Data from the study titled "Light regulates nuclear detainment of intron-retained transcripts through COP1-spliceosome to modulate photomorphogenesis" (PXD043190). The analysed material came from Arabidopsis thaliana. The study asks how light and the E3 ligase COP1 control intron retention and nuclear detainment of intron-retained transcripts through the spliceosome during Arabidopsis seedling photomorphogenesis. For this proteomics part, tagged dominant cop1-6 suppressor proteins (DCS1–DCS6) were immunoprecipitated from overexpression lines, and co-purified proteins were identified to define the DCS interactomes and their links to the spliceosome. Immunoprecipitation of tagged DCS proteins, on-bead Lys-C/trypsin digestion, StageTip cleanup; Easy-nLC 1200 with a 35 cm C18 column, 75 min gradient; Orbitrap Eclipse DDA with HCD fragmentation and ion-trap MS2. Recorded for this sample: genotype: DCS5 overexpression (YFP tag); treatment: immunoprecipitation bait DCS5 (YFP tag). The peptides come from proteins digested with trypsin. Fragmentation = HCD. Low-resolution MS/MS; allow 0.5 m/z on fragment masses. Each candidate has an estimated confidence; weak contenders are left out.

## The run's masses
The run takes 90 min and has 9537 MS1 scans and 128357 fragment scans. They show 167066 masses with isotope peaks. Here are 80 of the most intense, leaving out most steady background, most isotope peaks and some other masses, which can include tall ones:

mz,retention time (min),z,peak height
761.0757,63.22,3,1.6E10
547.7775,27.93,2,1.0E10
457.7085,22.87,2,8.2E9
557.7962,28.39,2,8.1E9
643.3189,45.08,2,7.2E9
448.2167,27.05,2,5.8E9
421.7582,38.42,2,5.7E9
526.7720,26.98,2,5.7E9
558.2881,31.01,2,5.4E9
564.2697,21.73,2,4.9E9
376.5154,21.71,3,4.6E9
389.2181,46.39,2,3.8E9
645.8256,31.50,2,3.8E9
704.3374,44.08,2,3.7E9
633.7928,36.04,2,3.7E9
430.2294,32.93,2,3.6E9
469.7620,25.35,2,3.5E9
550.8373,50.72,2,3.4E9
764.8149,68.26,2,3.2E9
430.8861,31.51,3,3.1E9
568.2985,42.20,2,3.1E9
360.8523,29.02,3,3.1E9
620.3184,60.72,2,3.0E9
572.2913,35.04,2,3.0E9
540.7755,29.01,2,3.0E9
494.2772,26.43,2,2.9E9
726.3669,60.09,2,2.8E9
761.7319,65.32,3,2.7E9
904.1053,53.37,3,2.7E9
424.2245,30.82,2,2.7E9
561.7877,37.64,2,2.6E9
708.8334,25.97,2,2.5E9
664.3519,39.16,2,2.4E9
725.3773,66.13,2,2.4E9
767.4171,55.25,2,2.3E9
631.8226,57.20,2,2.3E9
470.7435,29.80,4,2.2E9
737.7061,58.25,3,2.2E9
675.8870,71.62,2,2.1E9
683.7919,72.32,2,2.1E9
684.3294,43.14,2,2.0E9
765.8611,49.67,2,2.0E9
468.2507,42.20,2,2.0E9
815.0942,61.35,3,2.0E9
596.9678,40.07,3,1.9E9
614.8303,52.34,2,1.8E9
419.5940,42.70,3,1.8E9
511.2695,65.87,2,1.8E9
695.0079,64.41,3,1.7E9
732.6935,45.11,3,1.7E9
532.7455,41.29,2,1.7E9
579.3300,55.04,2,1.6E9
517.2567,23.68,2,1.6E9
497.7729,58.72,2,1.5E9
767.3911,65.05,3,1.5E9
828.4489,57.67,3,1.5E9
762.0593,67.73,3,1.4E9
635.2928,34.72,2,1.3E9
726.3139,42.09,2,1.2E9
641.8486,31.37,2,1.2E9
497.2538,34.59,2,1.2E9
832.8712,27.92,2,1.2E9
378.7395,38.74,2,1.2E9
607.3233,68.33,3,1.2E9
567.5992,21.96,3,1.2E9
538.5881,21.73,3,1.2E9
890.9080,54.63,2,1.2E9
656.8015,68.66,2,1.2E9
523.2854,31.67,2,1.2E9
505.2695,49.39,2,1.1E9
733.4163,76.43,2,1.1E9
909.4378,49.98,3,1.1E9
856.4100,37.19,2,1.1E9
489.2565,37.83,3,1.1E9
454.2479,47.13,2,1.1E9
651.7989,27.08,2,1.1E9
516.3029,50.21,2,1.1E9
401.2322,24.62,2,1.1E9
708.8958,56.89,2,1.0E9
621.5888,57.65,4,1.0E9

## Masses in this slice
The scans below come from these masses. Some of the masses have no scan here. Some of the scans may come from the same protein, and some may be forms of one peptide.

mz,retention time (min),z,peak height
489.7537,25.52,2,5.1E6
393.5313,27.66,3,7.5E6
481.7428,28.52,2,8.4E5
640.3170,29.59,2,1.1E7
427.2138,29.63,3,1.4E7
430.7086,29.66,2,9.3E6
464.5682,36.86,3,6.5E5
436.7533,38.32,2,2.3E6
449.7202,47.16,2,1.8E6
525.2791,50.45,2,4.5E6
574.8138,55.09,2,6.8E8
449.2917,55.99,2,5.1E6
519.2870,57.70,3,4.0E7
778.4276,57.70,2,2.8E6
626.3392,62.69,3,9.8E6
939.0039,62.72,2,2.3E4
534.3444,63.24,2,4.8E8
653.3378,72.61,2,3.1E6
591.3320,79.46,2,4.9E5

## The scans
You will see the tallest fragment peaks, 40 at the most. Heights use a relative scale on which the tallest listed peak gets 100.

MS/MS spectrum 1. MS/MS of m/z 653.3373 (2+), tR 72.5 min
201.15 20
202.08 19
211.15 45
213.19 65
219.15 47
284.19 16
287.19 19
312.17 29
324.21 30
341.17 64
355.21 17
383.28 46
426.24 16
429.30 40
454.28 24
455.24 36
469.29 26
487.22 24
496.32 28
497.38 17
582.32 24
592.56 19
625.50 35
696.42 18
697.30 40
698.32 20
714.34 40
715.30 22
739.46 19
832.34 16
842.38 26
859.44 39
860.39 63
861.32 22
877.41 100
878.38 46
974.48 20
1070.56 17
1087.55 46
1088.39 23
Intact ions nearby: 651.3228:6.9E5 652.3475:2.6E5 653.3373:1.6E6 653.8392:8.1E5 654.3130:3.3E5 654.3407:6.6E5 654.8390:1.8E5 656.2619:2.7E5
Peak labels: y2 +IS 219.15, y4 +PL 429.30, b3 +SGG 202.08, b6 +LGD 487.22, b8 +LN 714.34, b9 +Y 877.41, b10 +P 974.48, b11 +L 1087.55, y2-H2O 201.15, b5-NH3 355.21, b6-H2O 469.29, b7-H2O 582.32, b8-H2O 696.42, b8-NH3 697.30, b9-H2O 859.44, b9-NH3 860.39, b11-NH3 1070.56, a4 287.19, b8-NH3 iso1 698.32, b8 iso1 715.30, b9-NH3 iso1 861.32, b9 iso1 878.38, b11 iso1 1088.39
Sequence: SGGLGDLNYPLIS (prob. 99%)
Source protein: 2-Cys peroxiredoxin BAS1, chloroplastic (BAS1, Q96291)

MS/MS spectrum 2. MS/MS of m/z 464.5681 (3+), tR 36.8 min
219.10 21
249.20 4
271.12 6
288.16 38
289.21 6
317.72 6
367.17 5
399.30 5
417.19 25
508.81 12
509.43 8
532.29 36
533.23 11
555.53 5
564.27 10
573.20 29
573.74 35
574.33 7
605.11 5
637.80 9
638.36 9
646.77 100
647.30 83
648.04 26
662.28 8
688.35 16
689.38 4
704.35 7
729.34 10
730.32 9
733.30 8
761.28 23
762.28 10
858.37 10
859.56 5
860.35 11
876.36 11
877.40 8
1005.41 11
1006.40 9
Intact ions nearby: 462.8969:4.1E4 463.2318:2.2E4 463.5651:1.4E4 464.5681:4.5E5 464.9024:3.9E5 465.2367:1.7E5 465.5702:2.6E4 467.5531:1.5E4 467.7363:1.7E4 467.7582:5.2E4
Peak labels: y2 +LR 288.16, y3 +E 417.19, y6 +GVD 688.35, y9++ +RGD 508.81, y10++ +E 573.74, y11++ +F 646.77, b6 704.35, b7 +G 761.28, y2-NH3 271.12, y3-H2O 399.30, y10-H2O++ 564.27, y11-H2O++ 637.80, a2 219.10, b4 or y4 532.29, y8 or b8 860.35, y6 iso1 689.38, b7 iso1 762.28
Sequence: VFERGDGVDELR (prob. 99%)
Source protein: 3-ketoacyl-CoA thiolase 2, peroxisomal (PED1, Q56WD9)

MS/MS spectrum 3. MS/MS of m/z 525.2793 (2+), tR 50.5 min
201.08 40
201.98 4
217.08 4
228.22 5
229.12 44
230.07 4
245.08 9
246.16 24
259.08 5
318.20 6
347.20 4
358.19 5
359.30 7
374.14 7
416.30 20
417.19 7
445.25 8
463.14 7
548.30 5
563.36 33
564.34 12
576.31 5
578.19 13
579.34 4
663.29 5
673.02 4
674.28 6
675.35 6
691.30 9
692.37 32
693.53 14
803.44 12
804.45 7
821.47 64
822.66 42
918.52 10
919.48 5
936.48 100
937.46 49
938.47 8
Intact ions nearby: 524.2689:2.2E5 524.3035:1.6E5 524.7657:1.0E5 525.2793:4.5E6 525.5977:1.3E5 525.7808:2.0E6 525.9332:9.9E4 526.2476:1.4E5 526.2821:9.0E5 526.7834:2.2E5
Peak labels: y2 +VK 246.16, y3 +I 359.30, y4 +G 416.30, y5 +F 563.36, y6 +E 692.37, y7 +E 821.47, y8 +D 936.48, b2 +LD 229.12, b3 +E 358.19, b6 +EFG 691.30, y2-H2O 228.22, y6-NH3 675.35, y7-H2O 803.44, y8-H2O 918.52, a2 201.08, a6 663.29, y4 iso1 417.19, y5 iso1 564.34, y6 iso1 693.53, y7 iso1 822.66, y8 iso1 937.46
Sequence: LDEEFGIVK (prob. 99%)
Source protein: Glyceraldehyde-3-phosphate dehydrogenase GAPB, chloroplastic (GAPB, P25857)

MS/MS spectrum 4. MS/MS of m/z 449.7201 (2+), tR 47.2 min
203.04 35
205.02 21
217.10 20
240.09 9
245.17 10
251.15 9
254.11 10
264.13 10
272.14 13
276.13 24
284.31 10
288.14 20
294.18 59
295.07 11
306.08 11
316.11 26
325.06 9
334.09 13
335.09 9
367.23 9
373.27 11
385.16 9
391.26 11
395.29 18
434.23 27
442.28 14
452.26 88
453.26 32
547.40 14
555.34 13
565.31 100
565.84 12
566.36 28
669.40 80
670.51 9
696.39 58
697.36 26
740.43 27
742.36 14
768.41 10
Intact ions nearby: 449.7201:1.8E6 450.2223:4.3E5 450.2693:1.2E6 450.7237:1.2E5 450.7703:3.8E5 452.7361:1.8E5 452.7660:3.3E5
Peak labels: y2 +FK 294.18, y3 +T 395.29, y4 +G 452.26, y5 +L 565.31, y6 +M 696.39, b2 +DS 203.04, b3 +M 334.09, y2-H2O 276.13, y4-H2O 434.23, b3-H2O 316.11, a3 306.08, y4 iso1 453.26, y6 iso1 697.36
Sequence: DSMLGTFK (prob. 99%)
Source protein: Glyceraldehyde-3-phosphate dehydrogenase GAPB, chloroplastic (GAPB, P25857)

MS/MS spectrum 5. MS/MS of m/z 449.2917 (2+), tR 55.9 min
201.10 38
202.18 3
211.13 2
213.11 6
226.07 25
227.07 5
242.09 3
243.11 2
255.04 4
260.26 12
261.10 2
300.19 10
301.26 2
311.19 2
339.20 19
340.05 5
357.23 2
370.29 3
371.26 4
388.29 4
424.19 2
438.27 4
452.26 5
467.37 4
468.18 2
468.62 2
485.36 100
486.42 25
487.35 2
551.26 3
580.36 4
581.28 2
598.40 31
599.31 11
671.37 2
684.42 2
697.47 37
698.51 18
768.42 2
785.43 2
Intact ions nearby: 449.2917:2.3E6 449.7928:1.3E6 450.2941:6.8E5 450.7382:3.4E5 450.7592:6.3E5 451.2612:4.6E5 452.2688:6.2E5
Peak labels: y2 +LK 260.26, y3 +Q 388.29, y4 +P 485.36, y5 +L 598.40, y6 +V 697.47, b2 +SL 201.10, b3 +V 300.19, y2-H2O 242.09, y3-H2O 370.29, y3-NH3 371.26, y4-H2O 467.37, y5-H2O 580.36, y4 iso1 486.42, y5 iso1 599.31, y6 iso1 698.51
Sequence: SLVLPQLK (prob. 99%)
Source protein: Glyceraldehyde-3-phosphate dehydrogenase GAPB, chloroplastic (GAPB, P25857)

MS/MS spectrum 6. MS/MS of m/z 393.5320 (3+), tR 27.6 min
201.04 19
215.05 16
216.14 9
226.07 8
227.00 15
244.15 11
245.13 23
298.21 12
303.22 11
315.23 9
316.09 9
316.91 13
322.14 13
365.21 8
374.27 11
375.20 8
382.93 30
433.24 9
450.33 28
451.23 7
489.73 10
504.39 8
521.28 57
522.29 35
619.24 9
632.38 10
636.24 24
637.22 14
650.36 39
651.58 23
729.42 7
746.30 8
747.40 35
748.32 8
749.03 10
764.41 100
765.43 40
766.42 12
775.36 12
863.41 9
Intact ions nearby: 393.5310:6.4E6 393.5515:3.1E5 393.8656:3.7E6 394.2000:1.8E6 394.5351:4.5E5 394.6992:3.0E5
Peak labels: y2 +RK 303.22, y3 +F 450.33, y4 +A 521.28, y5 +E 650.36, y6 +N 764.41, y6++ 382.93, y7 +V 863.41, y8++ +D 489.73, b2 +AE 201.04, b3 +D 316.09, b7 729.42, b7++ 365.21, y3-NH3 433.24, y5-H2O 632.38, y6-NH3 747.40, y3 iso1 451.23, y6-NH3 iso1 748.32, y6 iso1 765.43
Sequence: AEDVNEAFRK (prob. 99%)
Source protein: Glyceraldehyde-3-phosphate dehydrogenase GAPB, chloroplastic (GAPB, P25857)

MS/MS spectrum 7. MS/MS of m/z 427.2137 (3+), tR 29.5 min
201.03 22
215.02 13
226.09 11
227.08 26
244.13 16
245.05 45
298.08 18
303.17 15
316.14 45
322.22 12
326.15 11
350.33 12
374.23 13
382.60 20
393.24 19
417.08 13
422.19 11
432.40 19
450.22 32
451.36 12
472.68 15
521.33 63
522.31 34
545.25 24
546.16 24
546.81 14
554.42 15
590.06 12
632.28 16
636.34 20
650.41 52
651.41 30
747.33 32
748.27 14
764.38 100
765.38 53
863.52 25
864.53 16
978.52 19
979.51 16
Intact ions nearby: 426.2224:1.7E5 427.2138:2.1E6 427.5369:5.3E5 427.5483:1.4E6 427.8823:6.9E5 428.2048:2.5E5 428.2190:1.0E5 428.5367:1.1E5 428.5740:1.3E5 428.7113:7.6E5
Relative to scan 6, the neutral mass is about 101.05 Da heavier. The peaks in common include scan 6's y2, y3, y4, y5, y6, y6++ and y7. Shifted by that mass: that scan's b3 to 417.08 (b4 here).
Peak labels: y2 +RK 303.17, y3 +F 450.22, y4 +A 521.33, y5 +E 650.41, y5++ 326.15, y6 +N 764.38, y6++ 382.60, y7 +V 863.52, y7++ 432.40, y8 +D 978.52, y9++ +E 554.42, y10++ +A 590.06, b4 417.08, y9-H2O++ 545.25, y3 iso1 451.36, y6 iso1 765.38, y7 iso1 864.53
Sequence: TAEDVNEAFRK (prob. 99%)
Source protein: Glyceraldehyde-3-phosphate dehydrogenase GAPB, chloroplastic (GAPB, P25857)

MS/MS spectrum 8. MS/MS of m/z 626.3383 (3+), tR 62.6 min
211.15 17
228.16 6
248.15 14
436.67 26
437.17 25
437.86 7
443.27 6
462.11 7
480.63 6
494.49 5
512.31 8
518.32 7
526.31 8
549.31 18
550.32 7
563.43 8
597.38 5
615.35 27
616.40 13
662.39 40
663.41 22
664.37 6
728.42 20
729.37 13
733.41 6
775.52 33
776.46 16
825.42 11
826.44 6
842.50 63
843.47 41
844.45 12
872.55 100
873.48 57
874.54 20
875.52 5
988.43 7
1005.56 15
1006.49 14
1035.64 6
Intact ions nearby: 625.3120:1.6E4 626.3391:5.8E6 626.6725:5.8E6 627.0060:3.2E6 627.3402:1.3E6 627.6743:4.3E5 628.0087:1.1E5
Peak labels: y2 +TK 248.15, y5 +SDV 549.31, y6 +I 662.39, y7 +L 775.52, y8 +P 872.55, y9 +Y 1035.64, y9++ 518.32, b5 443.27, b7 +GD 615.35, b8 +L 728.42, b9 +N 842.50, b10 +Y 1005.56, b7-H2O 597.38, b9-NH3 825.42, b10-NH3 988.43, b10-H2O++ 494.49, y5 iso1 550.32, b7 iso1 616.40, y6 iso1 663.41, y7 iso1 776.46, b9-NH3 iso1 826.44, b9 iso1 843.47, y8 iso1 873.48
Sequence: KSGGLGDLNYPLISDVTK (prob. 95%)
Source protein: 2-Cys peroxiredoxin BAS1, chloroplastic (BAS1, Q96291)

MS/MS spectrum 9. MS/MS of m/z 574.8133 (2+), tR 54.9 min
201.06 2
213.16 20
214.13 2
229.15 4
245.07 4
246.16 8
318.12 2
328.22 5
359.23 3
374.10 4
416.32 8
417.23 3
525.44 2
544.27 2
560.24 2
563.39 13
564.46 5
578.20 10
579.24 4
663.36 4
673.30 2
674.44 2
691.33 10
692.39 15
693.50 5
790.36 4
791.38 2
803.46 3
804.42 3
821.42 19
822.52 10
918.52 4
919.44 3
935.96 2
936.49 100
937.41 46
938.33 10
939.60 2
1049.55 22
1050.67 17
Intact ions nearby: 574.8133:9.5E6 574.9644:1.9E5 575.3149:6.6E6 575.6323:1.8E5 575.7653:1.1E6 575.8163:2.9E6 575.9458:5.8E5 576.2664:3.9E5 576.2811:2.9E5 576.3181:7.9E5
Relative to scan 3, the neutral mass is about 99.07 Da heavier. Shared peaks include scan 3's y2, y3, y4, y5, y6, y7 and y8. Shifted by that mass: scan 3's b2 to 328.22 (b3 here), b6 to 790.36 (b7 here).
Peak labels: y2 +VK 246.16, y3 +I 359.23, y4 +G 416.32, y5 +F 563.39, y6 +E 692.39, y7 +E 821.42, y8 +D 936.49, y9 +L 1049.55, y9++ 525.44, b2 +VL 213.16, b3 +D 328.22, b7 790.36, y2-NH3 229.15, y7-H2O 803.46, y7-NH3 804.42, y8-H2O 918.52, y4 iso1 417.23, y5 iso1 564.46, y6 iso1 693.50, b7 iso1 791.38, y7 iso1 822.52, y8 iso1 937.41, y9 iso1 1050.67
Sequence: VLDEEFGIVK (prob. 99%)
Source protein: Glyceraldehyde-3-phosphate dehydrogenase GAPB, chloroplastic (GAPB, P25857)

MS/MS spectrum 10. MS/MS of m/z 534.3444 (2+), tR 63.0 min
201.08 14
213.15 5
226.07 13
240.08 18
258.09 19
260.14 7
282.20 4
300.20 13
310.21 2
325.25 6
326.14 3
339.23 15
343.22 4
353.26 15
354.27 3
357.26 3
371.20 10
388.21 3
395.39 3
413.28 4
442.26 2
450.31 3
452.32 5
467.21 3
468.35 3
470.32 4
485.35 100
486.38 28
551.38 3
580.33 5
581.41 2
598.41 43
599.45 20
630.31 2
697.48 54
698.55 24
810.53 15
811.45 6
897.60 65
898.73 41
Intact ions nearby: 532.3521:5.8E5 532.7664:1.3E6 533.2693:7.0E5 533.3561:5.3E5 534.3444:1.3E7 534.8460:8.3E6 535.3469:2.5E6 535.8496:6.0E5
Against scan 5, this peptide measures about 170.11 Da heavier. The peaks in common include scan 5's y2, y3, y4, y5 and y6. Shifted by that mass: that scan's b2 to 371.20 (b4 here), b3 to 470.32 (b5 here).
Peak labels: y2 +LK 260.14, y3 +Q 388.21, y4 +P 485.35, y5 +L 598.41, y5++ 300.20, y6 +V 697.48, y7 +L 810.53, y8 +S 897.60, b3 +AVS 258.09, b4 +L 371.20, b5 +V 470.32, y4-NH3 468.35, b3-H2O 240.08, b4-H2O 353.26, b5-H2O 452.32, a4 343.22, y4 iso1 486.38, y5 iso1 599.45, y6 iso1 698.55, y7 iso1 811.45, y8 iso1 898.73
Sequence: AVSLVLPQLK (prob. 99%)
Source protein: Glyceraldehyde-3-phosphate dehydrogenase GAPB, chloroplastic (GAPB, P25857)

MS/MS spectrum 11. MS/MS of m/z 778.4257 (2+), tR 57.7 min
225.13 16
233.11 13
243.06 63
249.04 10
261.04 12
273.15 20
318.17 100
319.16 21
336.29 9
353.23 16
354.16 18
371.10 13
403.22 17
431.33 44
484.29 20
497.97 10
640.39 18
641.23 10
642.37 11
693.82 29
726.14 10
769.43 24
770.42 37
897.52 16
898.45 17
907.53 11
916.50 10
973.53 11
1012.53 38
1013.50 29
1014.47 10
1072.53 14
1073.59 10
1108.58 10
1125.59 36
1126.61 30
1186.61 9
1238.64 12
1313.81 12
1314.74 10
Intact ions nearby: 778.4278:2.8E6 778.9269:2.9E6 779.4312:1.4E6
Peak labels: y2 +HS 243.06, y3 +Q 371.10, y4 +I 484.29, y6 +GV 640.39, y8 +KE 897.52, y9 +D 1012.53, y10 +I 1125.59, y11 +I 1238.64, b3 +GLF 318.17, b4 +I 431.33, b8 916.50, b9 +G 973.53, b10 +V 1072.53, b12 +IQ 1313.81, b13++ +H 726.14, y2-H2O 225.13, y3-H2O 353.23, y3-NH3 354.16, y9-H2O++ 497.97, y10-NH3 1108.58, b6-NH3 642.37, b8-H2O 898.45, a4 403.22, y6 iso1 641.23, y9 iso1 1013.50, b10 iso1 1073.59, y10 iso1 1126.61, b12 iso1 1314.74
Sequence: GLFIIDKEGVIQHS (prob. 99%)
Source protein: 2-Cys peroxiredoxin BAS1, chloroplastic (BAS1, Q96291) (or a close relative)

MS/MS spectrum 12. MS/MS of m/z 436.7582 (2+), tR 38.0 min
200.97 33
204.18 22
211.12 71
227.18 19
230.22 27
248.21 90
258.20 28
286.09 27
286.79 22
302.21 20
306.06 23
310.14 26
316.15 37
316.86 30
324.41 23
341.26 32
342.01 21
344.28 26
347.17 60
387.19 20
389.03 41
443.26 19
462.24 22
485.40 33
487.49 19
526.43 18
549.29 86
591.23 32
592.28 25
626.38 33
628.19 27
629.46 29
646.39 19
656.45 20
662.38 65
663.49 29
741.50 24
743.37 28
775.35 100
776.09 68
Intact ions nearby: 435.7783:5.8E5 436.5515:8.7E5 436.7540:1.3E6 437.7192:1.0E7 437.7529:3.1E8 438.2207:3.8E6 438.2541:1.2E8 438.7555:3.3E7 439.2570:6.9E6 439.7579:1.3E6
Against scan 8, this peptide measures about 1004.49 Da lighter. Shared peaks include scan 8's y2, y5, y6 and y7.
Peak labels: y2 +TK 248.21, y3 +V 347.17, y4 +D 462.24, y5 +S 549.29, y6 +I 662.38, y7 +L 775.35, b2 +PL 211.12, y6 iso1 663.49
Sequence: PLISDVTK (prob. 99%)
Source protein: 2-Cys peroxiredoxin BAS1, chloroplastic (BAS1, Q96291)

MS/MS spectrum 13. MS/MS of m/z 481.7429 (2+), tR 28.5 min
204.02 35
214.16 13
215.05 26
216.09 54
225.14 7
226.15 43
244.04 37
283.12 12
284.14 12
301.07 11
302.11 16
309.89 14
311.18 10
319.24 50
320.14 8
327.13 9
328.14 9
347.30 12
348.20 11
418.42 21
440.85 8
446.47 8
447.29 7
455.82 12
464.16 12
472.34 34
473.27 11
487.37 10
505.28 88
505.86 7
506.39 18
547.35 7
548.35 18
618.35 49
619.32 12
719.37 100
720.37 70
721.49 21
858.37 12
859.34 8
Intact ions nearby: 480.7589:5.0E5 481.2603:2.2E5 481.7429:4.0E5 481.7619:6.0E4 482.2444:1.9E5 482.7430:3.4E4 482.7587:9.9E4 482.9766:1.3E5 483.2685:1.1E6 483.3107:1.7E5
Peak labels: y2 +GK 204.02, y3 +D 319.24, y4 +V 418.42, y5 +S 505.28, y6 +I 618.35, y6++ 309.89, y7 +T 719.37, b2 +NE 244.04, y3-NH3 302.11, b2-H2O 226.15, b3-H2O 327.13, a2 216.09, prec-H2O++ 472.34, y6 iso1 619.32
Sequence: NETISVDGK (prob. 99%)
Source protein: Glyceraldehyde-3-phosphate dehydrogenase GAPB, chloroplastic (GAPB, P25857)

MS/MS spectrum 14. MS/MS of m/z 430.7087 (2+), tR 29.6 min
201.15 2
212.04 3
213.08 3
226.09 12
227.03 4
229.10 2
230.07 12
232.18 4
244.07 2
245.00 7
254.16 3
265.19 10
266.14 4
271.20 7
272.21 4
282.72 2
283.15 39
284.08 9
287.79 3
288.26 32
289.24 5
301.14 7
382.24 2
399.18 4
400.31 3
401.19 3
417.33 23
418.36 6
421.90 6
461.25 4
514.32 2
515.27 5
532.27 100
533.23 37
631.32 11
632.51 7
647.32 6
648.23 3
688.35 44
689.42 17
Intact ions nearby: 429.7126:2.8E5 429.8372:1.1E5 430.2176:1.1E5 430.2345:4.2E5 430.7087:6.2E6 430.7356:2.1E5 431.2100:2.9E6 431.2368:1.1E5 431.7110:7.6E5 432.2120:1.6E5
Relative to scan 2, this peptide measures about 531.28 Da lighter. Shared peaks include scan 2's y2, y3 and y6. Moved by the same mass: that scan's b7 to 230.07 (b3 here).
Peak labels: y2 +LR 288.26, y3 +E 417.33, y4 +D 532.27, y5 +V 631.32, y6 +G 688.35, b3 +GDG 230.07, y2-NH3 271.20, y4-H2O 514.32, y4-NH3 515.27, b3-H2O 212.04, a4 301.14, y3 iso1 418.36, y4 iso1 533.23, y6 iso1 689.42
Sequence: GDGVDELR (prob. 99%)
Source protein: 3-ketoacyl-CoA thiolase 2, peroxisomal (PED1, Q56WD9)

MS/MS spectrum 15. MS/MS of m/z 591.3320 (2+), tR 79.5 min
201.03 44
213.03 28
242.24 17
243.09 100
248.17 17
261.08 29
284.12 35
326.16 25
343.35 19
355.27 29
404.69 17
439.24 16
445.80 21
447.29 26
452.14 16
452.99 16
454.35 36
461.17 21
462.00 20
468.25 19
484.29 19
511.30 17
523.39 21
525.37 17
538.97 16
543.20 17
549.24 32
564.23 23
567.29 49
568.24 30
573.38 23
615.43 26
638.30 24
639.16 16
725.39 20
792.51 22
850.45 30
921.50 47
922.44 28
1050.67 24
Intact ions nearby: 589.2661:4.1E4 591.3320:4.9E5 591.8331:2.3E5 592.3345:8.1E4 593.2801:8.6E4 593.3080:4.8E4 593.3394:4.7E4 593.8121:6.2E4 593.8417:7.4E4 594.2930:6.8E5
Peak labels: y2 +EL 261.08, y5 +PWA 615.43, b2 +DP 213.03, b3 +L 326.16, b4 +K 454.35, b5 +L 567.29, b5++ 284.12, b7 +PW 850.45, b8 +A 921.50, b9 +E 1050.67, y2-H2O 243.09, b5-H2O 549.24, b8 iso1 922.44
Sequence: DPLKLPWAEL (prob. 99%)
Source protein: Glyceraldehyde-3-phosphate dehydrogenase GAPB, chloroplastic (GAPB, P25857)

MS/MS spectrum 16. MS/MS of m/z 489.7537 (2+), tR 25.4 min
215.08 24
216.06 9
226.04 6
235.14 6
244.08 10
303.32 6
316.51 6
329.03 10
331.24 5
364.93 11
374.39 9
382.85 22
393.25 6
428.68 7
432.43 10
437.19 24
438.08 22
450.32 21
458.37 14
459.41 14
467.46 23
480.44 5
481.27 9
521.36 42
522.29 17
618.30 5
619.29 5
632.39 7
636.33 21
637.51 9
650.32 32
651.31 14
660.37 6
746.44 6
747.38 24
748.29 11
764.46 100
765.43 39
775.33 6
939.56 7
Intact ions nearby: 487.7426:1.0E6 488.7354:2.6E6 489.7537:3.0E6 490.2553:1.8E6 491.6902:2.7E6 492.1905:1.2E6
Compared with scan 6, this peptide measures about 200.08 Da lighter. Shared peaks include scan 6's y2, y3, y4, y5, y6 and y6++.
Peak labels: y2 +RK 303.32, y3 +F 450.32, y4 +A 521.36, y5 +E 650.32, y6 +N 764.46, y6++ 382.85, b2 +DV 215.08, b3 +N 329.03, b4 +E 458.37, y5-H2O 632.39, y6-H2O 746.44, y6-NH3 747.38, y7++ or y3-H2O 432.43, y4 iso1 522.29, y5 iso1 651.31, y6-NH3 iso1 748.29, y6 iso1 765.43
Sequence: DVNEAFRK (prob. 99%)
Source protein: Glyceraldehyde-3-phosphate dehydrogenase GAPB, chloroplastic (GAPB, P25857)

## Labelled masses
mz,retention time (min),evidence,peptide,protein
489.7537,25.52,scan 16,DVNEAFRK,GAPB
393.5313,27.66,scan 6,AEDVNEAFRK,GAPB
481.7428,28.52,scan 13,NETISVDGK,GAPB
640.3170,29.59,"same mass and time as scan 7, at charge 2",TAEDVNEAFRK,GAPB
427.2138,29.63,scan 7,TAEDVNEAFRK,GAPB
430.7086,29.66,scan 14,GDGVDELR,PED1
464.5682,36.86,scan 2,VFERGDGVDELR,PED1
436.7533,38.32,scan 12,PLISDVTK,BAS1
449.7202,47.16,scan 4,DSMLGTFK,GAPB
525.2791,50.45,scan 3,LDEEFGIVK,GAPB
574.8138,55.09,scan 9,VLDEEFGIVK,GAPB
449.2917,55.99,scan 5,SLVLPQLK,GAPB
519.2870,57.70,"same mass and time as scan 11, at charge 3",GLFIIDKEGVIQHS,BAS1 (or a close relative)
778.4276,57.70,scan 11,GLFIIDKEGVIQHS,BAS1 (or a close relative)
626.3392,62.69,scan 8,KSGGLGDLNYPLISDVTK,BAS1
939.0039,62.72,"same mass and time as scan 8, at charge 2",KSGGLGDLNYPLISDVTK,BAS1
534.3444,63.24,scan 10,AVSLVLPQLK,GAPB
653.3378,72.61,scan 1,SGGLGDLNYPLIS,BAS1
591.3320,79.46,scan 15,DPLKLPWAEL,GAPB

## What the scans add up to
- Scans 1, 8, 11 and 12: 4 peptides of 2-Cys peroxiredoxin BAS1, chloroplastic (BAS1, Q96291). These scans cover residues 160-177 and 196-209 of its 266 residues. 1 of the peptides could also come from a close relative.
- Scans 2 and 14: 2 peptides of 3-ketoacyl-CoA thiolase 2, peroxisomal (PED1, Q56WD9). These scans cover residues 435-446 of its 462 residues.
- Scans 3, 4, 5, 6, 7, 9, 10, 13, 15 and 16: 10 peptides of Glyceraldehyde-3-phosphate dehydrogenase GAPB, chloroplastic (GAPB, P25857). These scans cover residues 129-136, 144-152, 161-170, 246-255, 298-307 and 337-347 of its 447 residues.